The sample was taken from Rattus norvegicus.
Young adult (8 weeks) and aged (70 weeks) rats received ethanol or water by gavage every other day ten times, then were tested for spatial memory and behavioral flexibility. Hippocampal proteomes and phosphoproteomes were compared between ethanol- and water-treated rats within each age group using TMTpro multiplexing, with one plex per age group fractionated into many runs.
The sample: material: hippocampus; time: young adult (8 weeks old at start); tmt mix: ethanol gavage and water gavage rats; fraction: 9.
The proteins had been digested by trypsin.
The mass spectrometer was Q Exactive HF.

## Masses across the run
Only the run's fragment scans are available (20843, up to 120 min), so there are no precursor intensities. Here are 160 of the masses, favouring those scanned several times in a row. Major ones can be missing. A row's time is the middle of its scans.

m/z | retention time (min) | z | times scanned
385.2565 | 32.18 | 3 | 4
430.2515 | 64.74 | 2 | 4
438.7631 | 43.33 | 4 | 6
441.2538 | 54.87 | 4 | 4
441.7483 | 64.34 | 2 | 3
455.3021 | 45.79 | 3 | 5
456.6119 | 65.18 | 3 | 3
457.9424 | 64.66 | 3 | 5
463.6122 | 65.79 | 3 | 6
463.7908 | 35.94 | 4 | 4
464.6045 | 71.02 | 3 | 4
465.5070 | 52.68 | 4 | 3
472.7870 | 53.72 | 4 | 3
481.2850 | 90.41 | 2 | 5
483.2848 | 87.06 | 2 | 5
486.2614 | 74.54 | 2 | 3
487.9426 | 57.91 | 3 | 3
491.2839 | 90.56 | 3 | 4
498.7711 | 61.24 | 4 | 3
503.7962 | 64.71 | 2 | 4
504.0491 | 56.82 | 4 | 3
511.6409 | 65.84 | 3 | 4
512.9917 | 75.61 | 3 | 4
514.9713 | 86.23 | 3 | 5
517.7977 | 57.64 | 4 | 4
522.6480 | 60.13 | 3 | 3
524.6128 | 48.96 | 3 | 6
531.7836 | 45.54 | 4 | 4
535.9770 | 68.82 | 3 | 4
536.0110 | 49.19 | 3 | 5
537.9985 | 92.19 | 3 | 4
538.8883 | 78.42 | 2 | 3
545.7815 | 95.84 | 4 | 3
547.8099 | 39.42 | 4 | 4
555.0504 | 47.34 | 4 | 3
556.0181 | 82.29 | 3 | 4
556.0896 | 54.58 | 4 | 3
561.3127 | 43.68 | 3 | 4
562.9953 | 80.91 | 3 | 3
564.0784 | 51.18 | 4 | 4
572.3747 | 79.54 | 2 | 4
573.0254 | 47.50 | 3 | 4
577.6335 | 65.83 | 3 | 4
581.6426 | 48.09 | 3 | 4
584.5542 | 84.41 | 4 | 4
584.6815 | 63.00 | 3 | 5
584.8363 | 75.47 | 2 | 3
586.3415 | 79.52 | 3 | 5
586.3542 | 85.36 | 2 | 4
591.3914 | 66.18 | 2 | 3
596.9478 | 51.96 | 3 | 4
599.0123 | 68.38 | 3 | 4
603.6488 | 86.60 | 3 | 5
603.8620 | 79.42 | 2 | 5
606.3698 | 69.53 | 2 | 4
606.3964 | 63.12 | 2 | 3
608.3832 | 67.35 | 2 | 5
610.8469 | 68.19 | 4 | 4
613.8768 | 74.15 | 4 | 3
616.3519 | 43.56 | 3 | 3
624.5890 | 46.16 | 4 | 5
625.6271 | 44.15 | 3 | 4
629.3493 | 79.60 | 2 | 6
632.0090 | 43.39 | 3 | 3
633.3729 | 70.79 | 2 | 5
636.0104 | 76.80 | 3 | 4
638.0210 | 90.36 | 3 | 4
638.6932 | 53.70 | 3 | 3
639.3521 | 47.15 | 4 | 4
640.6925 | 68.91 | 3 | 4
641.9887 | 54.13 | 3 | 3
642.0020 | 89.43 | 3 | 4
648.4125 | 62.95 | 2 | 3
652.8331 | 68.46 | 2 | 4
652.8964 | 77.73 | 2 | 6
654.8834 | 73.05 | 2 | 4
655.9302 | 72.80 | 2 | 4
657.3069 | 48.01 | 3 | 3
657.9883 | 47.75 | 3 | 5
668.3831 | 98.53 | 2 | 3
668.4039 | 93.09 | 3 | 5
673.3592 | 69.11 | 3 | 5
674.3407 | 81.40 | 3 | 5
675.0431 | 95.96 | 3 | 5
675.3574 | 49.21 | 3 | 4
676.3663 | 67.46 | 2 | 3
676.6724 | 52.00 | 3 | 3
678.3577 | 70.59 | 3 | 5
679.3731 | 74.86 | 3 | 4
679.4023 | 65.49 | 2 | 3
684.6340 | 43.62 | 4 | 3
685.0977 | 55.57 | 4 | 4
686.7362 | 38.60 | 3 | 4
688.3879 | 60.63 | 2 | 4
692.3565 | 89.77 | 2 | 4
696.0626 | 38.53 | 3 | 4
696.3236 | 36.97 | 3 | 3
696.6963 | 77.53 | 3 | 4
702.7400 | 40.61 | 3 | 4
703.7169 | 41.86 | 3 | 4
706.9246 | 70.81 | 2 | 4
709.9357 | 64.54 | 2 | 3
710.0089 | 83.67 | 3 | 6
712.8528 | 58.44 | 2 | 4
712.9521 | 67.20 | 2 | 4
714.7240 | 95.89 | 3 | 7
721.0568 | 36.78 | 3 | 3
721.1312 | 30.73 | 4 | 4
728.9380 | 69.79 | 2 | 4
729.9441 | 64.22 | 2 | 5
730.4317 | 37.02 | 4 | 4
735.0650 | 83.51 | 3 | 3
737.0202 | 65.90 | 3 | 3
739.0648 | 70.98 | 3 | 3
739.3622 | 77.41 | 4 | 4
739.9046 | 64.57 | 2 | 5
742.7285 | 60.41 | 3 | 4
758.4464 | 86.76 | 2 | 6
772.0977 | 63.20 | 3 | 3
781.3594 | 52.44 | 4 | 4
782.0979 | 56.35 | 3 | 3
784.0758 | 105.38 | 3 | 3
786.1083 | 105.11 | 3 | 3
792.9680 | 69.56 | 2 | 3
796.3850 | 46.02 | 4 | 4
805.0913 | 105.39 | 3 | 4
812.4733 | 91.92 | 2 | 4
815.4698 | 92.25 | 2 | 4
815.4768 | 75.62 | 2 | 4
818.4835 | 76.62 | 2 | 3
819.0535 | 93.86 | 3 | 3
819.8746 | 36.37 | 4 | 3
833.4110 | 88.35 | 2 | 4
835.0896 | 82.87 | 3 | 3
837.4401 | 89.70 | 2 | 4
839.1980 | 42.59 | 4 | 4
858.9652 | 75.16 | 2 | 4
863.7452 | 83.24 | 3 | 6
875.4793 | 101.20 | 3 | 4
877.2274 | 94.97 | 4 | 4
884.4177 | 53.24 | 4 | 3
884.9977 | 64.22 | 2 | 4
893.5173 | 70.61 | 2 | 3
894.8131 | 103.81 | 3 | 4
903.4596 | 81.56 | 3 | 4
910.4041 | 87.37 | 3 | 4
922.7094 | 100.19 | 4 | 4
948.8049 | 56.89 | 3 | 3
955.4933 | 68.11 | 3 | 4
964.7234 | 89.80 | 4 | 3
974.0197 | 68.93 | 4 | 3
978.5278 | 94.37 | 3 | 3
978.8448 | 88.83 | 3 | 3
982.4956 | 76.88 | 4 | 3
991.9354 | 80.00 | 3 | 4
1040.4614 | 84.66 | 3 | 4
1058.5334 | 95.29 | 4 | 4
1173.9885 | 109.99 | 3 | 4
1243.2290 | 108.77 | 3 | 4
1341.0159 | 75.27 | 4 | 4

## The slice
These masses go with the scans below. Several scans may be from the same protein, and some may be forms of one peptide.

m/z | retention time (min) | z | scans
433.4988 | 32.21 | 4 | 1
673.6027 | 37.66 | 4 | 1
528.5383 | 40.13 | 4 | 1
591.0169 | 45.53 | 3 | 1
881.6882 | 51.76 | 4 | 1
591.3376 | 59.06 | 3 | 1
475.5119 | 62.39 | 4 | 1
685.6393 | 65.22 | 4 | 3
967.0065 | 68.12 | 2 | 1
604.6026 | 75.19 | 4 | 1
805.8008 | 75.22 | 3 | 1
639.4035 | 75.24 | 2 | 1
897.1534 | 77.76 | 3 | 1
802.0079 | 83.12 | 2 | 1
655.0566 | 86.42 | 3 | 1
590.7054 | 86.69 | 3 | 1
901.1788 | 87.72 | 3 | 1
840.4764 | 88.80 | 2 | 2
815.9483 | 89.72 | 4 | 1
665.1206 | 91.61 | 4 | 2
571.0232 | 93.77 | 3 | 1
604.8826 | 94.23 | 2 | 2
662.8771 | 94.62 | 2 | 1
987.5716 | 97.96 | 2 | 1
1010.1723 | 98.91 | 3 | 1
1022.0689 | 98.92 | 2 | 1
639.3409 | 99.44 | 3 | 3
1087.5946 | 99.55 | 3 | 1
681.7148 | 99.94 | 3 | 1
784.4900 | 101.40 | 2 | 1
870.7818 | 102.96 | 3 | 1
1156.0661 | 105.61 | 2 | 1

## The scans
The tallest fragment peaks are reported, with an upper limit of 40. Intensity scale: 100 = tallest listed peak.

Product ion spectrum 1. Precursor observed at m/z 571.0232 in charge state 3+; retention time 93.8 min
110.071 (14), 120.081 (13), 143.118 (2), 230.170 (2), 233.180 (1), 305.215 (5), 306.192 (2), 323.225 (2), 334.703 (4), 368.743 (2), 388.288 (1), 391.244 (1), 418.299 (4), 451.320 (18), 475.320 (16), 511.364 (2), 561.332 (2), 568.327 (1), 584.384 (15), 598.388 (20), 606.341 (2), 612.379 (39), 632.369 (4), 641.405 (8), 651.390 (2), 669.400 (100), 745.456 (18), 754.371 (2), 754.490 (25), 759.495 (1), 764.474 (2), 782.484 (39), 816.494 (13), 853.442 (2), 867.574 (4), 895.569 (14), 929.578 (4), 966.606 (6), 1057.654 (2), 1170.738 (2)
Call: [+304.2071]-LGHGLLAFFK[+304.2071]
Est. probability: 0.99
Runners-up: none
From: Calpain-5 (Capn5, G3V7U6)
Ions assigned: 110.071 [imm(H)] | 120.081 [imm(F)] | 305.215 [whole tag] | 418.299 [b1] | 451.320 [y1] | 475.320 [b2] | 584.384 [a3] | 598.388 [y2] | 612.379 [b3] | 641.405 [a4] | 651.390 [b4-H2O] | 669.400 [b4] | 745.456 [y3] | 754.490 [a5] | 764.474 [b5-H2O] | 782.484 [b5] | 816.494 [y4] | 867.574 [a6] | 895.569 [b6] | 929.578 [y5] | 966.606 [b7]

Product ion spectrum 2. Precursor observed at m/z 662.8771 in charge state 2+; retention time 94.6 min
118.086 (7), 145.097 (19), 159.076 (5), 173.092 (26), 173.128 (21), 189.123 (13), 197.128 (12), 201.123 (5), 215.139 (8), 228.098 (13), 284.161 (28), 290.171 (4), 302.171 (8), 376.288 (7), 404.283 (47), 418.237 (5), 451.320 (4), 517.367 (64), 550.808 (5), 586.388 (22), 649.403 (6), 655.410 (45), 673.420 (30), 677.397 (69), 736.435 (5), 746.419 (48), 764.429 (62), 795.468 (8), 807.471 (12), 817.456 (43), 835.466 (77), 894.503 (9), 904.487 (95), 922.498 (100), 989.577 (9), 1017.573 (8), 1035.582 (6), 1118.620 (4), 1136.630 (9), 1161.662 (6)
Call: [+304.2071]-VLC[+57.0215]SASLTAV
Est. probability: 0.99
Runners-up: none
From: Calpain-5 (Capn5, G3V7U6)
Ions assigned: 118.086 [y1] | 145.097 [int TA-CO] | 159.076 [int SA] | 173.092 [int TA] | 173.128 [int SL-CO] | 189.123 [y2] | 197.128 [int LT-H2O] | 201.123 [int SL] | 215.139 [int LT] | 284.161 [int SLT-H2O] | 290.171 [y3] | 302.171 [int SLT] | 376.288 [a1] | 404.283 [b1] | 517.367 [b2] | 649.403 [a3] | 677.397 [b3] | 736.435 [a4] | 746.419 [b4-H2O] | 764.429 [b4] | 807.471 [a5] | 817.456 [b5-H2O] | 835.466 [b5] | 894.503 [a6] | 904.487 [b6-H2O] | 922.498 [b6] | 1017.573 [b7-H2O] | 1035.582 [b7] | 1118.620 [b8-H2O] | 1136.630 [b8]

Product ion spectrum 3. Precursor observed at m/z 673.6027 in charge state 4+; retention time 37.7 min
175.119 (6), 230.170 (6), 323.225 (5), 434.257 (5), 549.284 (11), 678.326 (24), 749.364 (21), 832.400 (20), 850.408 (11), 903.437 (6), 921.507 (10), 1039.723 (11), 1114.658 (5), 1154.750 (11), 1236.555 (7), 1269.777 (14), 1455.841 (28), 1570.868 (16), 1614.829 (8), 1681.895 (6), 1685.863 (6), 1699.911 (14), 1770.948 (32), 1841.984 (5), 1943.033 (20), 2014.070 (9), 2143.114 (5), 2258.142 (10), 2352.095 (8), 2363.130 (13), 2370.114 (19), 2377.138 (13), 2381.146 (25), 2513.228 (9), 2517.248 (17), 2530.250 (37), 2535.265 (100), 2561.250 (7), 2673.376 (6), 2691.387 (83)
Call: [+304.2071]-EDEATAAEDADDDK[+304.2071]K[+304.2071]R
Est. probability: 0.99
Runners-up: none
From: Beta-catenin-like protein 1 (Ctnnbl1, Q4V8K2)
Ions assigned: 175.119 [y1] | 434.257 [b1] | 549.284 [b2] | 678.326 [b3] | 749.364 [b4] | 832.400 [b5-H2O] | 850.408 [b5] | 903.437 [b6-H2O] | 1039.723 [y3] | 1154.750 [y4] | 1236.555 [b9] | 1269.777 [y5] | 1455.841 [y7] | 1570.868 [y8] | 1681.895 [y9-H2O] | 1699.911 [y9] | 1770.948 [y10] | 1841.984 [y11] | 1943.033 [y12] | 2014.070 [y13] | 2143.114 [y14] | 2258.142 [y15] | 2691.387 [precursor]

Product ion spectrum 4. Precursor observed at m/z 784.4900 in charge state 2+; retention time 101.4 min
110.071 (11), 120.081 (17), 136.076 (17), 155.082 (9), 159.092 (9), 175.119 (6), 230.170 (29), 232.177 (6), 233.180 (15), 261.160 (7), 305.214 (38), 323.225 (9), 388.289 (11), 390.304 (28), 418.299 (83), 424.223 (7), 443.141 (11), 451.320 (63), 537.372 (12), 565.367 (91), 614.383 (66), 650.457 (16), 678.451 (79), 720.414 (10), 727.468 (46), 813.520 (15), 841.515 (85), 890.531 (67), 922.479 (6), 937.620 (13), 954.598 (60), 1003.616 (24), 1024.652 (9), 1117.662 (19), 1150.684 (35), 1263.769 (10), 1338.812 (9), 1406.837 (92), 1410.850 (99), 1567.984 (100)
Call: [+304.2071]-LFIYLYK[+304.2071]
Est. probability: 0.99
Runners-up: none
From: WD repeat and FYVE domain-containing protein 3 (Wdfy3, A0A8I6A7K7)
Ions assigned: 120.081 [imm(F)] | 136.076 [imm(Y)] | 261.160 [int FI] | 305.214 [whole tag] | 390.304 [a1] | 418.299 [b1] | 424.223 [int FIY] | 451.320 [y1] | 537.372 [a2] | 565.367 [b2] | 614.383 [y2] | 650.457 [a3] | 678.451 [b3] | 727.468 [y3] | 813.520 [a4] | 841.515 [b4] | 890.531 [y4] | 954.598 [b5] | 1003.616 [y5] | 1117.662 [b6] | 1150.684 [y6] | 1567.984 [precursor]

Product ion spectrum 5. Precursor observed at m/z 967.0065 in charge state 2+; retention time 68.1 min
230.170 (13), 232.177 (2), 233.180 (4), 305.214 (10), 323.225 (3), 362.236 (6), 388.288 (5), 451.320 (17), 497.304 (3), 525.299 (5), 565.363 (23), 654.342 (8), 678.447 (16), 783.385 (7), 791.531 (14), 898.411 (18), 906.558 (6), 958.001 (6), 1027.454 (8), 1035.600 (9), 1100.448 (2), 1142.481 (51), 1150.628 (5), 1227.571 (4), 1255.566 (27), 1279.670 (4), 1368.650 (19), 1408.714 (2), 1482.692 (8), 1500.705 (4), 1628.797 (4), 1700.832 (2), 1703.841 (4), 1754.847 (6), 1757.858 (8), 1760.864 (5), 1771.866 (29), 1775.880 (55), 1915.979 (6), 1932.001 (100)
Call: [+304.2071]-GYEEDEDIINK[+304.2071]
Est. probability: 0.99
Runners-up: none
From: Torsin-1A (Tor1a, Q68G38)
Ions assigned: 305.214 [whole tag] | 362.236 [b1] | 451.320 [y1] | 497.304 [a2] | 525.299 [b2] | 565.363 [y2] | 654.342 [b3] | 678.447 [y3] | 783.385 [b4] | 791.531 [y4] | 898.411 [b5] | 906.558 [y5] | 958.001 [precursor-H2O²⁺] | 1027.454 [b6] | 1035.600 [y6] | 1142.481 [b7] | 1150.628 [y7] | 1227.571 [a8] | 1255.566 [b8] | 1279.670 [y8] | 1368.650 [b9] | 1408.714 [y9] | 1482.692 [b10]

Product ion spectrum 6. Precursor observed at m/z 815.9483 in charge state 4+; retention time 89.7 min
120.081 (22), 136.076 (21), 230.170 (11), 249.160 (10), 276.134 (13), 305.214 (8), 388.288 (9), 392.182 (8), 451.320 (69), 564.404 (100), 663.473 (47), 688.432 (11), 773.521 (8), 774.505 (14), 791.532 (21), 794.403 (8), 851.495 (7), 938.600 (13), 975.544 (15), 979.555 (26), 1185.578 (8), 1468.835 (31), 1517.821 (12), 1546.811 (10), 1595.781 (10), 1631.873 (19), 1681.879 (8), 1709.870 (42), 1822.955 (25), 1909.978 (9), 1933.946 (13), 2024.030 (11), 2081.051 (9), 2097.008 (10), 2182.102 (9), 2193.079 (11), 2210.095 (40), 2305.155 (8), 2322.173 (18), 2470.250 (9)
Call: [+304.2071]-IYDMDK[+304.2071]DGYISNGELFQVLK[+304.2071]
Est. probability: 0.99
Runners-up: none
From: Calcineurin subunit B type 1 (Ppp3r1, P63100)
Ions assigned: 120.081 [imm(F)] | 136.076 [imm(Y)] | 276.134 [int FQ] | 305.214 [whole tag] | 451.320 [y1] | 564.404 [y2] | 663.473 [y3] | 773.521 [y4-H2O] | 774.505 [y4-NH3] | 791.532 [y4] | 794.403 [int DMDK[+304.2071]] | 938.600 [y5] | 1546.811 [b8] | 1681.879 [a9] | 1709.870 [b9] | 1822.955 [b10] | 1909.978 [b11] | 2024.030 [b12] | 2081.051 [b13] | 2182.102 [a14] | 2193.079 [b14-NH3] | 2210.095 [b14] | 2305.155 [b15-H2O] | 2470.250 [b16]

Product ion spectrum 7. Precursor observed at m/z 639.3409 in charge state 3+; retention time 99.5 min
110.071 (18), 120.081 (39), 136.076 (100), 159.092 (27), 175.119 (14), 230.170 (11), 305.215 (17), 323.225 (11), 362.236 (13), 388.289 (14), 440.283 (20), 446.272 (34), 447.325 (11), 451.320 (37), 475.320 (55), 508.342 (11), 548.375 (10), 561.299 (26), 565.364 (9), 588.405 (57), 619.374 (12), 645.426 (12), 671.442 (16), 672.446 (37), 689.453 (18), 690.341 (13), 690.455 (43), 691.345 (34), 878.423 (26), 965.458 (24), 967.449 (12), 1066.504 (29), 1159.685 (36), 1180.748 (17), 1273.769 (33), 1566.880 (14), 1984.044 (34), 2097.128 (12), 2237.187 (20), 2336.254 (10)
Call: [+304.2071]-GLLTYTSWEDALSR
Est. probability: 0.99
Runners-up: none
From: NADH-ubiquinone oxidoreductase 75 kDa subunit, mitochondrial (Ndufs1, Q66HF1)
Ions assigned: 136.076 [imm(Y)] | 159.092 [imm(W)] | 175.119 [y1] | 305.215 [whole tag] | 362.236 [b1] | 446.272 [y4] | 447.325 [a2] | 475.320 [b2] | 561.299 [y5] | 588.405 [b3] | 671.442 [b4-H2O] | 689.453 [b4] | 690.341 [y6]

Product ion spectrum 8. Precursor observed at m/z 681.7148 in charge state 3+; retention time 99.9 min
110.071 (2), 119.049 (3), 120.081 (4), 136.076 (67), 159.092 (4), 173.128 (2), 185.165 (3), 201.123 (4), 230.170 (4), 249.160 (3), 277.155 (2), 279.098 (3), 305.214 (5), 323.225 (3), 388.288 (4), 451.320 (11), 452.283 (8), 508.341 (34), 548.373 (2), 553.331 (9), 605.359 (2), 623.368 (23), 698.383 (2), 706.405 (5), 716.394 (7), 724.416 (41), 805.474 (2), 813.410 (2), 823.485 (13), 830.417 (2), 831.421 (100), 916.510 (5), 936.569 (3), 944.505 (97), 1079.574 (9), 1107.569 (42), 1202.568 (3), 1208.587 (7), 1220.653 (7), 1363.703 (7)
Call: [+304.2071]-FTYDLYLVTN[+0.9840]GK[+304.2071]
Est. probability: 0.99
Runners-up: none
From: Glutamate receptor ionotropic, NMDA 2B (Grin2b, Q00960) (or a close relative)
Ions assigned: 120.081 [imm(F)] | 136.076 [imm(Y)] | 173.128 [int VT-CO] | 201.123 [int VT] | 249.160 [int LY-CO] | 277.155 [int LY] | 279.098 [int YD] | 305.214 [whole tag] | 451.320 [y1] | 452.283 [b1] | 508.341 [y2] | 553.331 [b2] | 605.359 [y3-H2O] | 623.368 [y3] | 698.383 [b3-H2O] | 706.405 [y4-H2O] | 716.394 [b3] | 724.416 [y4] | 805.474 [y5-H2O] | 813.410 [b4-H2O] | 823.485 [y5] | 831.421 [b4] | 916.510 [a5] | 936.569 [y6] | 944.505 [b5] | 1079.574 [a6] | 1107.569 [b6] | 1220.653 [b7]

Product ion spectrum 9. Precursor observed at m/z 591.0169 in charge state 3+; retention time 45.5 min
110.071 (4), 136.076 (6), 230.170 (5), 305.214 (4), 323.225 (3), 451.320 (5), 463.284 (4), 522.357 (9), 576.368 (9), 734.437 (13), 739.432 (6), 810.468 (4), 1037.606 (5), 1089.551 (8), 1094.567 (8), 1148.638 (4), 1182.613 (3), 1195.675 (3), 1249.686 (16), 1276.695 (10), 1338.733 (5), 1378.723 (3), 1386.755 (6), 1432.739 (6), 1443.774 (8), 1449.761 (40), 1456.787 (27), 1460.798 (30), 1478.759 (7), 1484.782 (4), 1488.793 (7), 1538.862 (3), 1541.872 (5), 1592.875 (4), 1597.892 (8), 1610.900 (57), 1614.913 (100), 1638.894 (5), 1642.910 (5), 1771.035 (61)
Call: [+304.2071]-SAIYAARPDAK[+304.2071]
Est. probability: 0.99
Runners-up: none
From: Alpha-adducin (Add1, Q63028)
Ions assigned: 136.076 [imm(Y)] | 305.214 [whole tag] | 451.320 [y1] | 463.284 [b2] | 522.357 [y2] | 576.368 [b3] | 734.437 [y4] | 739.432 [b4] | 810.468 [b5] | 1037.606 [b7] | 1195.675 [y8] | 1249.686 [b9] | 1771.035 [precursor]

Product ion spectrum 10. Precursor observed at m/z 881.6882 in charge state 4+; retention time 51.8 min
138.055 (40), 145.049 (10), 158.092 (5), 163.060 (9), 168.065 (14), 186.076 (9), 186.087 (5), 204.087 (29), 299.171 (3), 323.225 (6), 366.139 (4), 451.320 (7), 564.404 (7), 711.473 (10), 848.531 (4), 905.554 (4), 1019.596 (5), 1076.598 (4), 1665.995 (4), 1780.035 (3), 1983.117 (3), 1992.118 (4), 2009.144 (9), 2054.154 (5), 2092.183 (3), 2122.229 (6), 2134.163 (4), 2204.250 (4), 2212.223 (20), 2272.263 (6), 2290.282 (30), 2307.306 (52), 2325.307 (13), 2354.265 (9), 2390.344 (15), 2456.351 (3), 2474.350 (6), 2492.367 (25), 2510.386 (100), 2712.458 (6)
Call: [+304.2071]-NALGTAN[+1216.4229]QTINGHFLK[+304.2071]
Est. probability: 0.90
Runners-up: none
From: NT-3 growth factor receptor (Ntrk3, Q03351)
Ions assigned: 138.055 [HexNAc fragment oxonium] | 158.092 [int AN-CO] | 168.065 [HexNAc-2H2O oxonium] | 186.076 [HexNAc-H2O oxonium] | 186.087 [int AN] | 204.087 [HexNAc oxonium] | 366.139 [HexHexNAc oxonium] | 451.320 [y1] | 564.404 [y2] | 711.473 [y3] | 848.531 [y4] | 905.554 [y5] | 1019.596 [y6] | 2307.306 [Y0] | 2510.386 [Y1]

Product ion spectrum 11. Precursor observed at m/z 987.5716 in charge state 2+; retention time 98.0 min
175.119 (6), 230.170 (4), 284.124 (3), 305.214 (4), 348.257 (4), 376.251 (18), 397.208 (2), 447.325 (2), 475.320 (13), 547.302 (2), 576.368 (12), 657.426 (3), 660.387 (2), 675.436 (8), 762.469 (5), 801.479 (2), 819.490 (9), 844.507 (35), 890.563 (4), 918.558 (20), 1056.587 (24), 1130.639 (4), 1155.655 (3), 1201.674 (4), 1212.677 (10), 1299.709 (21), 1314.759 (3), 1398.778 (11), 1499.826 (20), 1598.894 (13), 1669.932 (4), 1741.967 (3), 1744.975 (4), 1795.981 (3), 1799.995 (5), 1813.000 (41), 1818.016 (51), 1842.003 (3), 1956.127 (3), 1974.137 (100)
Call: [+304.2071]-AVTVSGVPDAIILC[+57.0215]VR
Est. probability: 0.99
Runners-up: none
From: Poly(rC) binding protein 4 (Pcbp4, A0A8I5ZYH1)
Ions assigned: 175.119 [y1] | 284.124 [int PDA] | 305.214 [whole tag] | 348.257 [a1] | 376.251 [b1] | 397.208 [int PDAI] | 447.325 [a2] | 475.320 [b2] | 547.302 [y4] | 576.368 [b3] | 657.426 [b4-H2O] | 660.387 [y5] | 675.436 [b4] | 762.469 [b5] | 801.479 [b6-H2O] | 819.490 [b6] | 844.507 [y7] | 890.563 [a7] | 918.558 [b7] | 1056.587 [y9] | 1130.639 [b9] | 1155.655 [y10] | 1201.674 [b10] | 1212.677 [y11] | 1299.709 [y12] | 1314.759 [b11] | 1398.778 [y13] | 1499.826 [y14] | 1598.894 [y15] | 1974.137 [precursor]

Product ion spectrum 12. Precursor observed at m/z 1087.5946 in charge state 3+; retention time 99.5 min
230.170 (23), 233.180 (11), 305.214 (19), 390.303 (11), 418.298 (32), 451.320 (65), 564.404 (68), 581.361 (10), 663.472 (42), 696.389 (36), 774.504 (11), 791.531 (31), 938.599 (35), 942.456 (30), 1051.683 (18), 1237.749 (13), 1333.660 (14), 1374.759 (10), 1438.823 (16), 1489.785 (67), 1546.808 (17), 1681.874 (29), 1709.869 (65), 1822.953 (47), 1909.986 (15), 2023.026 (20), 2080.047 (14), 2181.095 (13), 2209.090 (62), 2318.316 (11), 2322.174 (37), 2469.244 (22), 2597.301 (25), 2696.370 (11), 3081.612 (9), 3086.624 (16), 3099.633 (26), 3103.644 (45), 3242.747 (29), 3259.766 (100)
Same neutral mass as scan 6, in a different charge state, but 10 min later. Shared peaks include that scan's b9, b10, b11, y1, y2, y3, y4 and y5.
Call: [+304.2071]-IYDMDK[+304.2071]DGYISNGELFQVLK[+304.2071]
Est. probability: 0.99
Runners-up: none
From: Calcineurin subunit B type 1 (Ppp3r1, P63100)
Ions assigned: 305.214 [whole tag] | 390.303 [a1] | 418.298 [b1] | 451.320 [y1] | 564.404 [y2] | 581.361 [b2] | 663.472 [y3] | 696.389 [b3] | 774.504 [y4-NH3] | 791.531 [y4] | 938.599 [y5] | 942.456 [b5] | 1051.683 [y6] | 1237.749 [y8] | 1374.759 [b6] | 1438.823 [y10] | 1489.785 [b7] | 1546.808 [b8] | 1681.874 [a9] | 1709.869 [b9] | 1822.953 [b10] | 1909.986 [b11]

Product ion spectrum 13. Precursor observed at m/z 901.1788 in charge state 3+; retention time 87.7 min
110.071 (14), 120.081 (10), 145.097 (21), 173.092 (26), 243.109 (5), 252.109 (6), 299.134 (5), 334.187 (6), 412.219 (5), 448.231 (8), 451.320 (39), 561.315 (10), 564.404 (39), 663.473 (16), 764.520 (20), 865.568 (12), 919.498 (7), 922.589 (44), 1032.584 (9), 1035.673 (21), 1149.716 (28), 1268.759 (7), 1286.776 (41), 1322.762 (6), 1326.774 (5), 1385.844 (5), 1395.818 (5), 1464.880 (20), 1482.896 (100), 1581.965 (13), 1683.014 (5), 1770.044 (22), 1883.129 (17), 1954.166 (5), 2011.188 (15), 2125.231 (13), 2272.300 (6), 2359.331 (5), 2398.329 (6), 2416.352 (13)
Call: TAIGSFNGALSTVPVHNLGTTVIK[+304.2071]
Est. probability: 0.99
Runners-up: none
From: Acetyl-CoA acetyltransferase, cytosolic (Acat2, Q5XI22)
Ions assigned: 110.071 [imm(H)] | 120.081 [imm(F)] | 145.097 [a2] | 173.092 [b2] | 243.109 [int NGA] | 252.109 [int HN] | 334.187 [int PVH] | 412.219 [b5-H2O] | 448.231 [int PVHN] | 451.320 [y1] | 561.315 [int PVHNL] | 564.404 [y2] | 663.473 [y3] | 764.520 [y4] | 865.568 [y5] | 922.589 [y6] | 1035.673 [y7] | 1149.716 [y8] | 1268.759 [y9-H2O] | 1286.776 [y9] | 1385.844 [y10] | 1464.880 [y11-H2O] | 1482.896 [y11] | 1581.965 [y12] | 1683.014 [y13] | 1770.044 [y14] | 1883.129 [y15] | 1954.166 [y16] | 2011.188 [y17] | 2125.231 [y18] | 2272.300 [y19] | 2359.331 [y20] | 2398.329 [y21-H2O] | 2416.352 [y21]

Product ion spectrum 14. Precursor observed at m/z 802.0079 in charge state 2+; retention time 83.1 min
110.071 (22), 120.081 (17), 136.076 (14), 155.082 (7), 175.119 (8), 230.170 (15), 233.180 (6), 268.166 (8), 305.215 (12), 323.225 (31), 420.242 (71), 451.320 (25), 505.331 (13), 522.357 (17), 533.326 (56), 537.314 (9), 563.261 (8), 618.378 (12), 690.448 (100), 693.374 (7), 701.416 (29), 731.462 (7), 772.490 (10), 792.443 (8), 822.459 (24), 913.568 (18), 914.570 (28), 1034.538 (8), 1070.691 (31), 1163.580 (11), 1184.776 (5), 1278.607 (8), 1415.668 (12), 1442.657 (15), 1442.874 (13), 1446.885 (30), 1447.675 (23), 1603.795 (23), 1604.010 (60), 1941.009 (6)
Call: [+304.2071]-DIPAVLPAAK[+304.2071]
Est. probability: 0.99
Runners-up: none
From: Protein YIPF3 (Yipf3, Q6TUD4)
Ions assigned: 268.166 [int PAV] | 305.215 [whole tag] | 420.242 [b1] | 451.320 [y1] | 505.331 [a2] | 522.357 [y2] | 533.326 [b2] | 690.448 [y4] | 701.416 [b4] | 913.568 [b6] | 1070.691 [y8]

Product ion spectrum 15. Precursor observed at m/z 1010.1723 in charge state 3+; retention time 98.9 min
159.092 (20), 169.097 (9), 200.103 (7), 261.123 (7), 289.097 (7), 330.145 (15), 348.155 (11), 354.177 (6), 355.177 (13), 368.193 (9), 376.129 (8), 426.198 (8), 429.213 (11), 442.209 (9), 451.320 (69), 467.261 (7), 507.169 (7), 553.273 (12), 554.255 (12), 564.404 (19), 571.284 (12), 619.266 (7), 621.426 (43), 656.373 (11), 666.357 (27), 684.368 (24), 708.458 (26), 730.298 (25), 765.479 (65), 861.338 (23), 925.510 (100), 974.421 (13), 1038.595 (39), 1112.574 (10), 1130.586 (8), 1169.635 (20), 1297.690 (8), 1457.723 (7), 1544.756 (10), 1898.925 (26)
Call: QASVGAGIPYSVPAWSC[+57.0215]QMIC[+57.0215]GSGLK[+304.2071]
Est. probability: 0.99
Runners-up: none
From: Acetyl-CoA acetyltransferase, cytosolic (Acat2, Q5XI22)
Ions assigned: 159.092 [imm(W)] | 169.097 [int PA] | 200.103 [b2] | 261.123 [int PY] | 289.097 [int C[+57.0215]Q] | 330.145 [int PYS-H2O] | 348.155 [int PYS] | 355.177 [int PAW] | 368.193 [b4-H2O] | 376.129 [int SC[+57.0215]Q] | 426.198 [b5-NH3] | 442.209 [int PAWS] | 451.320 [y1] | 507.169 [int SC[+57.0215]QM] | 553.273 [b7-H2O] | 554.255 [b7-NH3] | 564.404 [y2] | 571.284 [b7] | 621.426 [y3] | 656.373 [a8] | 666.357 [b8-H2O] | 684.368 [b8] | 708.458 [y4] | 730.298 [int PAWSC[+57.0215]Q] | 765.479 [y5] | 925.510 [y6] | 1038.595 [y7] | 1112.574 [b12-H2O] | 1130.586 [b12] | 1169.635 [y8] | 1297.690 [y9] | 1457.723 [y10] | 1544.756 [y11] | 1898.925 [y14]

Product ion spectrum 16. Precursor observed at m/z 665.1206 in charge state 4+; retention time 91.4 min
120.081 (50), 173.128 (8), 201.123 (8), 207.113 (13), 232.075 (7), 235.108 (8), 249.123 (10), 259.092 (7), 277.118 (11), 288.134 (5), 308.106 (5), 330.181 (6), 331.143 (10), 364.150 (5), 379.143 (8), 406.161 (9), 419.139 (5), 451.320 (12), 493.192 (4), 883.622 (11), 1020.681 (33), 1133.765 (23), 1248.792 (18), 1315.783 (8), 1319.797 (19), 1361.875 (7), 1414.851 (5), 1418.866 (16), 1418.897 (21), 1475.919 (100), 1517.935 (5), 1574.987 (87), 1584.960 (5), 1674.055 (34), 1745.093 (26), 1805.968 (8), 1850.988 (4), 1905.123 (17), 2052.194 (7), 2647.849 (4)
Call: ISFEEFC[+57.0215]AVVGGLDIHK[+304.2071]K[+304.2071]
Est. probability: 0.99
Runners-up: none
From: Calcineurin subunit B type 1 (Ppp3r1, P63100)
Ions assigned: 120.081 [imm(F)] | 173.128 [a2] | 201.123 [b2] | 207.113 [int SF-CO] | 232.075 [int C[+57.0215]A] | 235.108 [int SF] | 249.123 [int FE-CO] | 259.092 [int EE] | 277.118 [int FE] | 308.106 [int FC[+57.0215]] | 330.181 [b3-H2O] | 331.143 [int C[+57.0215]AV] | 364.150 [int SFE] | 379.143 [int FC[+57.0215]A] | 406.161 [int FEE] | 451.320 [y1] | 493.192 [int SFEE] | 883.622 [y2] | 1020.681 [y3] | 1133.765 [y4] | 1248.792 [y5] | 1361.875 [y6] | 1418.897 [y7] | 1475.919 [y8] | 1574.987 [y9] | 1674.055 [y10] | 1745.093 [y11] | 1905.123 [y12] | 2052.194 [y13]

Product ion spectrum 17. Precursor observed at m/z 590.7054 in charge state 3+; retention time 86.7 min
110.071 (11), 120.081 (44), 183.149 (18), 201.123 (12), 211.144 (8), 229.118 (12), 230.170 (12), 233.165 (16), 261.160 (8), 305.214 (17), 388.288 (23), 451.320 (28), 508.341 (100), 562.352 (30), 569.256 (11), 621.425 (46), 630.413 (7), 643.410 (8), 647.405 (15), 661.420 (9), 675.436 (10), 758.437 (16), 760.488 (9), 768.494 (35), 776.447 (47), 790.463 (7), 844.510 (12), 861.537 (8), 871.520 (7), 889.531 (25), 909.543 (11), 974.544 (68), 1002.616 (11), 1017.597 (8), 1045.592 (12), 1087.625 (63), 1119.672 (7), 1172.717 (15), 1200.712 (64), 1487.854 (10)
Call: EK[+304.2071]VDLLFLGK[+304.2071]
Est. probability: 0.99
Runners-up: none
From: Electron transfer flavoprotein subunit beta (Etfb, Q68FU3)
Ions assigned: 120.081 [imm(F)] | 201.123 [int DL-CO] | 229.118 [int DL] | 233.165 [int LF-CO] | 261.160 [int LF] | 305.214 [whole tag] | 451.320 [y1] | 508.341 [y2] | 562.352 [b2] | 621.425 [y3] | 643.410 [b3-H2O] | 647.405 [int K[+304.2071]VD] | 661.420 [b3] | 758.437 [b4-H2O] | 760.488 [int K[+304.2071]VDL] | 768.494 [y4] | 776.447 [b4] | 861.537 [a5] | 871.520 [b5-H2O] | 889.531 [b5] | 1002.616 [b6]

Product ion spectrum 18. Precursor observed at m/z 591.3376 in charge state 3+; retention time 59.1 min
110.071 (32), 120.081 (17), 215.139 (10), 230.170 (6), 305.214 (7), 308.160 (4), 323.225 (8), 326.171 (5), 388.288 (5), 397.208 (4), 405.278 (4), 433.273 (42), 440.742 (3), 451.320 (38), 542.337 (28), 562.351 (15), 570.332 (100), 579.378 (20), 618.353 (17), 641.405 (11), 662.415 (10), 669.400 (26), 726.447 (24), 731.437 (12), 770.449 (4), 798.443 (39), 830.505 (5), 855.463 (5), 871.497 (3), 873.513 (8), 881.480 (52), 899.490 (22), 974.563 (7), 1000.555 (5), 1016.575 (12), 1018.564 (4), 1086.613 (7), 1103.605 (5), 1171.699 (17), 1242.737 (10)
Call: [+304.2071]-QHVETFFQK[+304.2071]
Est. probability: 0.99
Runners-up: none
From: Kv channel-interacting protein 4 (Kcnip4, Q99MG9)
Ions assigned: 110.071 [imm(H)] | 120.081 [imm(F)] | 305.214 [whole tag] | 405.278 [a1] | 433.273 [b1] | 451.320 [y1] | 542.337 [a2] | 562.351 [y2-NH3] | 570.332 [b2] | 579.378 [y2] | 641.405 [a3] | 669.400 [b3] | 726.447 [y3] | 770.449 [a4] | 798.443 [b4] | 871.497 [a5] | 873.513 [y4] | 881.480 [b5-H2O] | 899.490 [b5] | 974.563 [y5] | 1103.605 [y6]

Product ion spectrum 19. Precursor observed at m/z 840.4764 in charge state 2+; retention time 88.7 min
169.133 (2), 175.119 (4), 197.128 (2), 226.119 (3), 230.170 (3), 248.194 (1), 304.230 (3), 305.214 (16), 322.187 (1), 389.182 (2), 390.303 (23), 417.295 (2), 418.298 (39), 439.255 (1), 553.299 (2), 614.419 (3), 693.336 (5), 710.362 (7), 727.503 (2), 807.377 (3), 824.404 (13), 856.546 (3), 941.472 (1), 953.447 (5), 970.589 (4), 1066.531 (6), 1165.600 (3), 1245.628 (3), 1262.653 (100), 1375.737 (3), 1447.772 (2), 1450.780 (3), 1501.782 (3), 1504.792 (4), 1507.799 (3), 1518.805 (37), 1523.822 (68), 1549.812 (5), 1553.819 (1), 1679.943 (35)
Call: [+304.2071]-IPVIENPQYFR
Est. probability: 0.99
Runners-up: none
From: NT-3 growth factor receptor (Ntrk3, Q03351)
Ions assigned: 169.133 [int PV-CO] | 175.119 [y1] | 197.128 [int PV] | 226.119 [int PQ] | 305.214 [whole tag] | 322.187 [y2] | 389.182 [int PQY] | 390.303 [a1] | 418.298 [b1] | 439.255 [int PVIE] | 553.299 [int PVIEN] | 614.419 [b3] | 693.336 [y5-NH3] | 710.362 [y5] | 727.503 [b4] | 807.377 [y6-NH3] | 824.404 [y6] | 856.546 [b5] | 953.447 [y7] | 970.589 [b6] | 1066.531 [y8] | 1165.600 [y9] | 1245.628 [y10-NH3] | 1262.653 [y10] | 1679.943 [precursor]

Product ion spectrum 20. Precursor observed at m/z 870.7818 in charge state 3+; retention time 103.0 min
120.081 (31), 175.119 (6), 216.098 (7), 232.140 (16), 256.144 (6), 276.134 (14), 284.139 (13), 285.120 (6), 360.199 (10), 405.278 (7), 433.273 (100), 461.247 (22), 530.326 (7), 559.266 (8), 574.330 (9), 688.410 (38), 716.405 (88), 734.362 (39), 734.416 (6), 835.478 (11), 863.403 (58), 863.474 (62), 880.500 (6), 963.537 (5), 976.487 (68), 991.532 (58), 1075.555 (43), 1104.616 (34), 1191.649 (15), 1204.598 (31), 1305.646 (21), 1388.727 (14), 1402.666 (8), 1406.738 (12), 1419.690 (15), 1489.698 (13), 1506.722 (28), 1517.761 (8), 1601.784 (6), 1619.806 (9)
Call: [+304.2071]-QPWFQLSNTEVIEC[+57.0215]ITQGR
Est. probability: 0.99
Runners-up: none
From: NT-3 growth factor receptor (Ntrk3, Q03351)
Ions assigned: 120.081 [imm(F)] | 175.119 [y1] | 216.098 [int NT] | 232.140 [y2] | 256.144 [int PW-CO] | 276.134 [int FQ] | 284.139 [int PW] | 360.199 [y3] | 405.278 [a1] | 433.273 [b1] | 461.247 [y4] | 530.326 [b2] | 559.266 [int PWFQ] | 574.330 [y5] | 688.410 [a3] | 716.405 [b3] | 734.362 [y6] | 835.478 [a4] | 863.403 [y7] | 863.474 [b4] | 963.537 [a5] | 976.487 [y8] | 991.532 [b5] | 1075.555 [y9] | 1104.616 [b6] | 1191.649 [b7] | 1204.598 [y10] | 1305.646 [y11] | 1388.727 [b9-H2O] | 1402.666 [y12-NH3] | 1406.738 [b9] | 1419.690 [y12] | 1489.698 [y13-NH3] | 1506.722 [y13] | 1517.761 [b10-H2O] | 1601.784 [y14-H2O] | 1619.806 [y14]

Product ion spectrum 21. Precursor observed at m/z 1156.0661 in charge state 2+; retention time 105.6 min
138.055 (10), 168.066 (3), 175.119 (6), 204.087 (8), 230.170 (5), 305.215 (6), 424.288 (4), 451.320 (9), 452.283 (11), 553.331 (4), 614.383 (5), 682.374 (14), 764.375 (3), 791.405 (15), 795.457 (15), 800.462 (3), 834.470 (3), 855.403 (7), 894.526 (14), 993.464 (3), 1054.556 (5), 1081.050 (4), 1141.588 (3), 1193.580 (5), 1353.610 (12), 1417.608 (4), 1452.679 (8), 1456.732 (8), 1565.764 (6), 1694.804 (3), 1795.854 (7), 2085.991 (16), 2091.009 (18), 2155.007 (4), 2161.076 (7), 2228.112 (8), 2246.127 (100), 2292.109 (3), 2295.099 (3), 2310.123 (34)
Call: [+304.2071]-FTELVC[+57.0215]SLSDIYQM[+15.9949]ER
Est. probability: 0.99
Runners-up: none
From: Protein-tyrosine kinase 2-beta (Ptk2b, P70600)
Ions assigned: 175.119 [y1] | 305.215 [whole tag] | 424.288 [a1] | 452.283 [b1] | 553.331 [b2] | 682.374 [b3] | 791.405 [y6-CH4SO] | 795.457 [b4] | 855.403 [y6] | 894.526 [b5] | 993.464 [y8-CH4SO] | 1054.556 [b6] | 1141.588 [b7] | 1193.580 [y10-CH4SO] | 1353.610 [y11-CH4SO] | 1417.608 [y11] | 1452.679 [y12-CH4SO] | 1456.732 [b10] | 1565.764 [y13-CH4SO] | 1694.804 [y14-CH4SO] | 1795.854 [y15-CH4SO]

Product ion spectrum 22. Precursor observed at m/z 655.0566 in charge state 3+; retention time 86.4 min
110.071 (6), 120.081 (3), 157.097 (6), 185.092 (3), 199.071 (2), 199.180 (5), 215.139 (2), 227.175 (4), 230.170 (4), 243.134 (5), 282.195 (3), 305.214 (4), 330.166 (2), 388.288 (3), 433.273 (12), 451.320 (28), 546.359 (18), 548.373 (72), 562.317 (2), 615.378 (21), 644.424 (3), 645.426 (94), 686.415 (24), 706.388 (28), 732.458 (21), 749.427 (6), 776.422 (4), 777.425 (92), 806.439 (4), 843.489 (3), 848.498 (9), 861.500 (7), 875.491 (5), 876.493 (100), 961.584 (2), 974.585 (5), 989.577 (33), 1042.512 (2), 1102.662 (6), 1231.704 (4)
Call: [+304.2071]-QIC[+57.0215]AVILESPPK[+304.2071]
Est. probability: 0.99
Runners-up: none
From: Poly(rC) binding protein 4 (Pcbp4, A0A8I5ZYH1)
Ions assigned: 157.097 [int SP-CO] | 185.092 [int SP] | 199.180 [int IL-CO] | 215.139 [int LE-CO] | 227.175 [int IL] | 243.134 [int LE] | 305.214 [whole tag] | 330.166 [int LES] | 433.273 [b1] | 451.320 [y1] | 546.359 [b2] | 548.373 [y2] | 645.426 [y3] | 706.388 [b3] | 732.458 [y4] | 749.427 [a4] | 777.425 [b4] | 843.489 [y5-H2O] | 848.498 [a5] | 861.500 [y5] | 876.493 [b5] | 961.584 [a6] | 974.585 [y6] | 989.577 [b6] | 1102.662 [b7] | 1231.704 [b8]

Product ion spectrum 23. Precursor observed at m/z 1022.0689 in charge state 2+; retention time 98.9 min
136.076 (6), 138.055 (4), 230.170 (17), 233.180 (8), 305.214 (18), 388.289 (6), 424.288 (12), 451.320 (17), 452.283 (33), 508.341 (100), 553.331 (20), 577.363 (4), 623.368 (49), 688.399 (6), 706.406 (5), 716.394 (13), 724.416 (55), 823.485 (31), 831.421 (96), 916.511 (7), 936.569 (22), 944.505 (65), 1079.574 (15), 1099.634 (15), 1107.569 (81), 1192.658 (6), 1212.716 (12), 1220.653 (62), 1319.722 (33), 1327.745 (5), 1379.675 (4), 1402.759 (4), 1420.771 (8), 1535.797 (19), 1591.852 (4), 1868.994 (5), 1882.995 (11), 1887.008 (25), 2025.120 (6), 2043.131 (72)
The same neutral mass as scan 8, in a different charge state. Recurring here: scan 8's b6, b7, y1, y2, y3, y4, y5 and y6.
Call: [+304.2071]-FTYDLYLVTN[+0.9840]GK[+304.2071]
Est. probability: 0.99
Runners-up: none
From: Glutamate receptor ionotropic, NMDA 2B (Grin2b, Q00960) (or a close relative)
Ions assigned: 136.076 [imm(Y)] | 305.214 [whole tag] | 424.288 [a1] | 451.320 [y1] | 452.283 [b1] | 508.341 [y2] | 553.331 [b2] | 623.368 [y3] | 688.399 [a3] | 706.406 [y4-H2O] | 716.394 [b3] | 724.416 [y4] | 823.485 [y5] | 831.421 [b4] | 916.511 [a5] | 936.569 [y6] | 944.505 [b5] | 1079.574 [a6] | 1099.634 [y7] | 1107.569 [b6] | 1192.658 [a7] | 1212.716 [y8] | 1220.653 [b7] | 1319.722 [b8] | 1327.745 [y9] | 1402.759 [b9-H2O] | 1420.771 [b9] | 1535.797 [b10] | 1591.852 [y11] | 2043.131 [precursor]

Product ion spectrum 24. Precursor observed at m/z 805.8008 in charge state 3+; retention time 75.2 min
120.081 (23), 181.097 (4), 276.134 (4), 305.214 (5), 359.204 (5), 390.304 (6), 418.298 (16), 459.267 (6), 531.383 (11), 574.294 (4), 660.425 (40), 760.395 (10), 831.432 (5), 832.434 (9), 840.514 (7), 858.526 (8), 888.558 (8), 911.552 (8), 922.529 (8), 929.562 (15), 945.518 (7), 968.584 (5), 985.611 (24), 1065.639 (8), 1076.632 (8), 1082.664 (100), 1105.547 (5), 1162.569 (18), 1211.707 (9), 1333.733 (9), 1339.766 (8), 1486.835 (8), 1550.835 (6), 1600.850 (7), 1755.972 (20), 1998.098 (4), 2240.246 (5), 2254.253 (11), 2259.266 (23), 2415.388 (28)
Call: [+304.2071]-ILEPTAFQEPPPK[+304.2071]PSR
Est. probability: 0.99
Runners-up: none
From: Protein-tyrosine kinase 2-beta (Ptk2b, P70600)
Ions assigned: 120.081 [imm(F)] | 276.134 [int FQ] | 305.214 [whole tag] | 359.204 [y3] | 390.304 [a1] | 418.298 [b1] | 531.383 [b2] | 660.425 [b3] | 840.514 [b5-H2O] | 858.526 [b5] | 888.558 [y5] | 911.552 [b6-H2O] | 929.562 [b6] | 968.584 [y6-NH3] | 985.611 [y6] | 1065.639 [y7-NH3] | 1076.632 [b7] | 1082.664 [y7] | 1211.707 [y8] | 1333.733 [b9] | 1339.766 [y9] | 1486.835 [y10] | 1755.972 [y13] | 1998.098 [y15] | 2415.388 [precursor]

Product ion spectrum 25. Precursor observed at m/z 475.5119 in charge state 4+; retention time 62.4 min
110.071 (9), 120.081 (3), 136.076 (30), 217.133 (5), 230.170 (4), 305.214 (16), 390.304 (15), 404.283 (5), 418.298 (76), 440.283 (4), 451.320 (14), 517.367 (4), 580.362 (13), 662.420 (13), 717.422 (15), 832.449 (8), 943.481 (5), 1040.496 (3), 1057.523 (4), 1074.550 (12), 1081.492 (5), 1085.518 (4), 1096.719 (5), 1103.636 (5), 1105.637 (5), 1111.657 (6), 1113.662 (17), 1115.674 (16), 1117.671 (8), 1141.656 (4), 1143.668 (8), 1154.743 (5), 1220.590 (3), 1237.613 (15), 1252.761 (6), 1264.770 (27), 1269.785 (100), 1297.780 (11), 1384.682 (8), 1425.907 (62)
Call: [+304.2071]-LPFYNQDHEK[+304.2071]
Est. probability: 0.99
Runners-up: none
From: RAC-alpha serine/threonine-protein kinase (Akt1, P47196) (or a close relative)
Ions assigned: 110.071 [imm(H)] | 120.081 [imm(F)] | 136.076 [imm(Y)] | 305.214 [whole tag] | 390.304 [a1] | 418.298 [b1] | 451.320 [y1] | 580.362 [y2] | 662.420 [b3] | 717.422 [y3] | 832.449 [y4] | 943.481 [y5-NH3] | 1057.523 [y6-NH3] | 1074.550 [y6] | 1220.590 [y7-NH3] | 1237.613 [y7] | 1384.682 [y8]

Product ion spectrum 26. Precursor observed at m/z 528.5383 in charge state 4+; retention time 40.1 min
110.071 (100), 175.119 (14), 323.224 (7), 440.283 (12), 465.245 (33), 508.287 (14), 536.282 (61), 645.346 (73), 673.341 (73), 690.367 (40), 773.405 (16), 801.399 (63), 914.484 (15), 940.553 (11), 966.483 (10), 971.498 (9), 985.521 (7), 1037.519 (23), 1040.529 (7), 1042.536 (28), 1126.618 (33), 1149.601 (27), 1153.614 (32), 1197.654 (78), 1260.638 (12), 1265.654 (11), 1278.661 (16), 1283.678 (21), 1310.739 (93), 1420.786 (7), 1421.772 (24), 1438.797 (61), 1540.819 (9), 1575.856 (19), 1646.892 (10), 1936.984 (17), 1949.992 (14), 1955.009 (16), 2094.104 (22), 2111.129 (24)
Call: no reliable match

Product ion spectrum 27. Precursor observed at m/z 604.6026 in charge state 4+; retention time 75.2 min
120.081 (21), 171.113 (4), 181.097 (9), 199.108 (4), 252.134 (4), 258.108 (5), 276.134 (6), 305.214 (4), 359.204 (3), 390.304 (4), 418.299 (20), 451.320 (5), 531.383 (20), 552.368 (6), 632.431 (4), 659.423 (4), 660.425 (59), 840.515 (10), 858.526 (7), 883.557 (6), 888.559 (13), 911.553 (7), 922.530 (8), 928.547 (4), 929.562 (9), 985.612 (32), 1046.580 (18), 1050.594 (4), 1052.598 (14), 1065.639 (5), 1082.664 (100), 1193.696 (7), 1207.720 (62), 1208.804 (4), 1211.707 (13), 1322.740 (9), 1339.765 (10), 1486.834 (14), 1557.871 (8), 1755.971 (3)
The same neutral mass as scan 24, at another charge and at about the same time. Shared peaks include scan 24's y3, y5, y6, y7, y8, y9, y10 and y13.
Call: [+304.2071]-ILEPTAFQEPPPK[+304.2071]PSR
Est. probability: 0.99
Runners-up: none
From: Protein-tyrosine kinase 2-beta (Ptk2b, P70600)
Ions assigned: 120.081 [imm(F)] | 171.113 [int PT-CO] | 181.097 [int PT-H2O] | 199.108 [int PT] | 258.108 [int QE] | 276.134 [int FQ] | 305.214 [whole tag] | 359.204 [y3] | 390.304 [a1] | 418.299 [b1] | 531.383 [b2] | 632.431 [a3] | 660.425 [b3] | 840.515 [b5-H2O] | 858.526 [b5] | 888.559 [y5] | 911.553 [b6-H2O] | 929.562 [b6] | 985.612 [y6] | 1065.639 [y7-NH3] | 1082.664 [y7] | 1193.696 [y8-H2O] | 1211.707 [y8] | 1322.740 [y9-NH3] | 1339.765 [y9] | 1486.834 [y10] | 1557.871 [y11] | 1755.971 [y13]

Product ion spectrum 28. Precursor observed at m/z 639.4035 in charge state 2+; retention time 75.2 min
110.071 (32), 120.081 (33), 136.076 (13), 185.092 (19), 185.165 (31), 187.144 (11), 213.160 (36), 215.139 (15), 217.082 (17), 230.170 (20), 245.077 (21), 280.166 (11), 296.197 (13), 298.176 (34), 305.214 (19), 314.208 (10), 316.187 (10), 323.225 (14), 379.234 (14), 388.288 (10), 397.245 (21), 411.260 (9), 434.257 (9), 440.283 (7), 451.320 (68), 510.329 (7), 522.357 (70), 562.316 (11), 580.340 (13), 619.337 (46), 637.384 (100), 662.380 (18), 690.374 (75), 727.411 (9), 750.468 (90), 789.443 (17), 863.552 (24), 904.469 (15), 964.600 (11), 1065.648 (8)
Call: VLTTLLDAK[+304.2071]
Est. probability: 0.99
Runners-up: none
From: Protein phosphatase 1F (Ppm1f, Q9WVR7)
Ions assigned: 185.165 [a2] | 187.144 [int LT-CO] | 213.160 [b2] | 215.139 [int LT] | 296.197 [b3-H2O] | 298.176 [int LTT-H2O] | 305.214 [whole tag] | 314.208 [b3] | 316.187 [int LTT] | 397.245 [b4-H2O] | 451.320 [y1] | 510.329 [b5-H2O] | 522.357 [y2] | 637.384 [y3] | 750.468 [y4] | 863.552 [y5] | 964.600 [y6] | 1065.648 [y7]

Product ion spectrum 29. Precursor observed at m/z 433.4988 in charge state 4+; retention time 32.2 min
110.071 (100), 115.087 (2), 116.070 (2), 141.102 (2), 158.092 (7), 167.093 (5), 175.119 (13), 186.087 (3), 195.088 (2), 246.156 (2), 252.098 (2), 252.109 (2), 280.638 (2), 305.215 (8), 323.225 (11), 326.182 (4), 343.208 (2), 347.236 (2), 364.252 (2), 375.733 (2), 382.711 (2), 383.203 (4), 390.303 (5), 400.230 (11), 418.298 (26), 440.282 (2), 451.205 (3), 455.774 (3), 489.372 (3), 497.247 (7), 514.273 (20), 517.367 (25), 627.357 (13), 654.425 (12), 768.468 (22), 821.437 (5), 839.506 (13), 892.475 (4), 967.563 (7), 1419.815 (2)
Call: [+304.2071]-LVHNAAGHLNGPAR
Est. probability: 0.99
Runners-up: none
From: WD repeat and FYVE domain-containing protein 3 (Wdfy3, A0A8I6A7K7)
Ions assigned: 110.071 [imm(H)] | 158.092 [y1-NH3] | 167.093 [int GH-CO] | 175.119 [y1] | 186.087 [int NA] | 195.088 [int GH] | 246.156 [y2] | 252.109 [int HN] | 305.215 [whole tag] | 326.182 [y3-NH3] | 343.208 [y3] | 375.733 [b4-H2O²⁺] | 382.711 [y7²⁺] | 383.203 [y4-NH3] | 390.303 [a1] | 400.230 [y4] | 418.298 [b1] | 455.774 [b6²⁺] | 489.372 [a2] | 497.247 [y5-NH3] | 514.273 [y5] | 517.367 [b2] | 627.357 [y6] | 654.425 [b3] | 768.468 [b4] | 821.437 [y8] | 839.506 [b5] | 892.475 [y9] | 967.563 [b7]

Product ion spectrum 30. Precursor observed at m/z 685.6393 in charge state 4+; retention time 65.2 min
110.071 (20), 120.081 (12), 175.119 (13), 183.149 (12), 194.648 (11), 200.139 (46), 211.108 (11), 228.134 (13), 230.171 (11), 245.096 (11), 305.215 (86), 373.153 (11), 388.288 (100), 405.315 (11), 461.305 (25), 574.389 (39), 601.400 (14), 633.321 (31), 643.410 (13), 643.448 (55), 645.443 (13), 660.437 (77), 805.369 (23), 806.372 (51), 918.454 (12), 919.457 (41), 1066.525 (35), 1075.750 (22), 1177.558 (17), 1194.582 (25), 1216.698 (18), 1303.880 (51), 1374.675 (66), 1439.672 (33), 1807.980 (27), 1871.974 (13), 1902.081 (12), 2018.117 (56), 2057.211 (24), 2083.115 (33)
Call: no reliable match

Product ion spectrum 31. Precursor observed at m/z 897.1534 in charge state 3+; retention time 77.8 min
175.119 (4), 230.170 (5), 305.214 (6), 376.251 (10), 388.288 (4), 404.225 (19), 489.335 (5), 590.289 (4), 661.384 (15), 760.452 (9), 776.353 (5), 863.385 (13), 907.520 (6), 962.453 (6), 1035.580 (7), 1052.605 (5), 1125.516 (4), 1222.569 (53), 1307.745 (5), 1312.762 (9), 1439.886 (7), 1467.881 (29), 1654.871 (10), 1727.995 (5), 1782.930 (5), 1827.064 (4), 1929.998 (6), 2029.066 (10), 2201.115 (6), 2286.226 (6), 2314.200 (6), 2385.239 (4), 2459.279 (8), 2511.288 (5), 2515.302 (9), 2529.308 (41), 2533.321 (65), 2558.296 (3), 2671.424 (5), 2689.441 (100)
Call: [+304.2071]-AIGDVFQK[+304.2071]PYVSGEADAASR
Est. probability: 0.99
Runners-up: none
From: Protein phosphatase 1F (Ppm1f, Q9WVR7)
Ions assigned: 175.119 [y1] | 305.214 [whole tag] | 376.251 [b1] | 404.225 [y4] | 489.335 [b2] | 590.289 [y6] | 661.384 [b4] | 760.452 [b5] | 776.353 [y8] | 863.385 [y9] | 907.520 [b6] | 962.453 [y10] | 1035.580 [b7] | 1125.516 [y11] | 1222.569 [y12] | 1439.886 [a8] | 1467.881 [b8] | 1654.871 [y13] | 1727.995 [b10] | 1782.930 [y14] | 1827.064 [b11] | 1929.998 [y15] | 2029.066 [y16] | 2201.115 [y18] | 2286.226 [b16] | 2314.200 [y19] | 2689.441 [precursor]

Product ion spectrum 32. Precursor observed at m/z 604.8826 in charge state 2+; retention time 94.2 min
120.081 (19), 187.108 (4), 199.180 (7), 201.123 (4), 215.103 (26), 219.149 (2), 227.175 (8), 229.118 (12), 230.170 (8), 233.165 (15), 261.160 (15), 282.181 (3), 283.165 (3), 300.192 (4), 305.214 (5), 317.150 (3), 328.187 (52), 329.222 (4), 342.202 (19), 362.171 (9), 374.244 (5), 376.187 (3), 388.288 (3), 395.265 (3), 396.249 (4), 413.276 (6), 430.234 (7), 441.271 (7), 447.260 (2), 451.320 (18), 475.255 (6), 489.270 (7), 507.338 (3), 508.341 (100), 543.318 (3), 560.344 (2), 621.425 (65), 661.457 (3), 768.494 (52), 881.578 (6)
Compared with scan 17, the neutral mass is about 561.34 Da lighter. Recurring here: that scan's y1, y2, y3 and y4. Shifted by that mass: scan 17's b4 to 215.103 (b2 here), b5 to 328.187 (b3 here), b6 to 441.271 (b4 here).
Call: VDLLFLGK[+304.2071]
Est. probability: 0.99
Runners-up: none
From: Electron transfer flavoprotein subunit beta (Etfb, Q68FU3)
Ions assigned: 120.081 [imm(F)] | 187.108 [a2] | 199.180 [int LL-CO] | 201.123 [int DL-CO] | 215.103 [b2] | 227.175 [int LL] | 229.118 [int DL] | 233.165 [int LF-CO] | 261.160 [int LF] | 300.192 [a3] | 305.214 [whole tag] | 328.187 [b3] | 342.202 [int DLL] | 374.244 [int LLF] | 413.276 [a4] | 441.271 [b4] | 451.320 [y1] | 489.270 [int DLLF] | 508.341 [y2] | 621.425 [y3] | 768.494 [y4] | 881.578 [y5]

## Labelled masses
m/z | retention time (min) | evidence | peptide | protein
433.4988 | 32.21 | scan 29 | [+304.2071]-LVHNAAGHLNGPAR | Wdfy3
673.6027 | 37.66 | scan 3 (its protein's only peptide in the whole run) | [+304.2071]-EDEATAAEDADDDK[+304.2071]K[+304.2071]R | Ctnnbl1 (rests on one peptide)
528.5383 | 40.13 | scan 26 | unassigned | -
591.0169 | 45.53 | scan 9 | [+304.2071]-SAIYAARPDAK[+304.2071] | Add1
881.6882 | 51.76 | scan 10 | [+304.2071]-NALGTAN[+1216.4229]QTINGHFLK[+304.2071] | Ntrk3
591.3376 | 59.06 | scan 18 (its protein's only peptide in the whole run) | [+304.2071]-QHVETFFQK[+304.2071] | Kcnip4 (rests on one peptide)
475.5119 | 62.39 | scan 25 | [+304.2071]-LPFYNQDHEK[+304.2071] | Akt1 (or a close relative)
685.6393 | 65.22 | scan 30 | unassigned | -
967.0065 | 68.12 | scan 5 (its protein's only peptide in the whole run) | [+304.2071]-GYEEDEDIINK[+304.2071] | Tor1a (rests on one peptide)
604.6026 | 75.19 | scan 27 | [+304.2071]-ILEPTAFQEPPPK[+304.2071]PSR | Ptk2b
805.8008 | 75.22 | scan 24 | [+304.2071]-ILEPTAFQEPPPK[+304.2071]PSR | Ptk2b
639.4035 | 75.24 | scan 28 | VLTTLLDAK[+304.2071] | Ppm1f
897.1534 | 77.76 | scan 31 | [+304.2071]-AIGDVFQK[+304.2071]PYVSGEADAASR | Ppm1f
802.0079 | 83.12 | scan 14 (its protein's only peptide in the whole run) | [+304.2071]-DIPAVLPAAK[+304.2071] | Yipf3 (rests on one peptide)
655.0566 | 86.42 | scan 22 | [+304.2071]-QIC[+57.0215]AVILESPPK[+304.2071] | Pcbp4
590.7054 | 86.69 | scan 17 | EK[+304.2071]VDLLFLGK[+304.2071] | Etfb
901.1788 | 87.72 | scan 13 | TAIGSFNGALSTVPVHNLGTTVIK[+304.2071] | Acat2
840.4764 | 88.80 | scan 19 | [+304.2071]-IPVIENPQYFR | Ntrk3
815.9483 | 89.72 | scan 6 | [+304.2071]-IYDMDK[+304.2071]DGYISNGELFQVLK[+304.2071] | Ppp3r1
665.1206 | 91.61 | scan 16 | ISFEEFC[+57.0215]AVVGGLDIHK[+304.2071]K[+304.2071] | Ppp3r1
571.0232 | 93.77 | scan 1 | [+304.2071]-LGHGLLAFFK[+304.2071] | Capn5
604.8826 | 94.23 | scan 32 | VDLLFLGK[+304.2071] | Etfb
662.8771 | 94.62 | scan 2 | [+304.2071]-VLC[+57.0215]SASLTAV | Capn5
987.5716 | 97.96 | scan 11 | [+304.2071]-AVTVSGVPDAIILC[+57.0215]VR | Pcbp4
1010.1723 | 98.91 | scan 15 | QASVGAGIPYSVPAWSC[+57.0215]QMIC[+57.0215]GSGLK[+304.2071] | Acat2
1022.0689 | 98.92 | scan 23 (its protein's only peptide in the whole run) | [+304.2071]-FTYDLYLVTN[+0.9840]GK[+304.2071] | Grin2b (or a close relative) (rests on one peptide)
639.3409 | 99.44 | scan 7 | [+304.2071]-GLLTYTSWEDALSR | Ndufs1
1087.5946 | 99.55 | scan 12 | [+304.2071]-IYDMDK[+304.2071]DGYISNGELFQVLK[+304.2071] | Ppp3r1
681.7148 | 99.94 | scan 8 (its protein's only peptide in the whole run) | [+304.2071]-FTYDLYLVTN[+0.9840]GK[+304.2071] | Grin2b (or a close relative) (rests on one peptide)
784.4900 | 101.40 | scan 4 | [+304.2071]-LFIYLYK[+304.2071] | Wdfy3
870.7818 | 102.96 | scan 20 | [+304.2071]-QPWFQLSNTEVIEC[+57.0215]ITQGR | Ntrk3
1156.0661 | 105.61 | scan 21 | [+304.2071]-FTELVC[+57.0215]SLSDIYQM[+15.9949]ER | Ptk2b

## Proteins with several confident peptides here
- Scans 1 and 2: 2 peptides of Calpain-5 (Capn5, G3V7U6). These scans cover residues 374-383 and 741-750 of its 750 residues.
- Scans 4 and 29: 2 peptides of WD repeat and FYVE domain-containing protein 3 (Wdfy3, A0A8I6A7K7). These scans cover residues 768-774 and 1368-1381 of its 3525 residues.
- Scans 6, 12 and 16: 2 peptides of Calcineurin subunit B type 1 (Ppp3r1, P63100). These scans cover residues 98-117 and 148-165 of its 170 residues.
- Scans 10, 19 and 20: 3 peptides of NT-3 growth factor receptor (Ntrk3, Q03351). These scans cover residues 382-397, 508-518 and 794-812 of its 864 residues.
- Scans 11 and 22: 2 peptides of Poly(rC) binding protein 4 (Pcbp4, A0A8I5ZYH1). These scans cover residues 149-176 of its 403 residues.
- Scans 13 and 15: 2 peptides of Acetyl-CoA acetyltransferase, cytosolic (Acat2, Q5XI22). These scans cover residues 16-39 and 72-97 of its 397 residues.
- Scans 17 and 32: 2 peptides of Electron transfer flavoprotein subunit beta (Etfb, Q68FU3). These scans cover residues 115-124 of its 255 residues.
- Scans 21, 24 and 27: 2 peptides of Protein-tyrosine kinase 2-beta (Ptk2b, P70600). These scans cover residues 672-687 and 704-719 of its 1009 residues.
- Scans 28 and 31: 2 peptides of Protein phosphatase 1F (Ppm1f, Q9WVR7). These scans cover residues 111-119 and 323-342 of its 450 residues.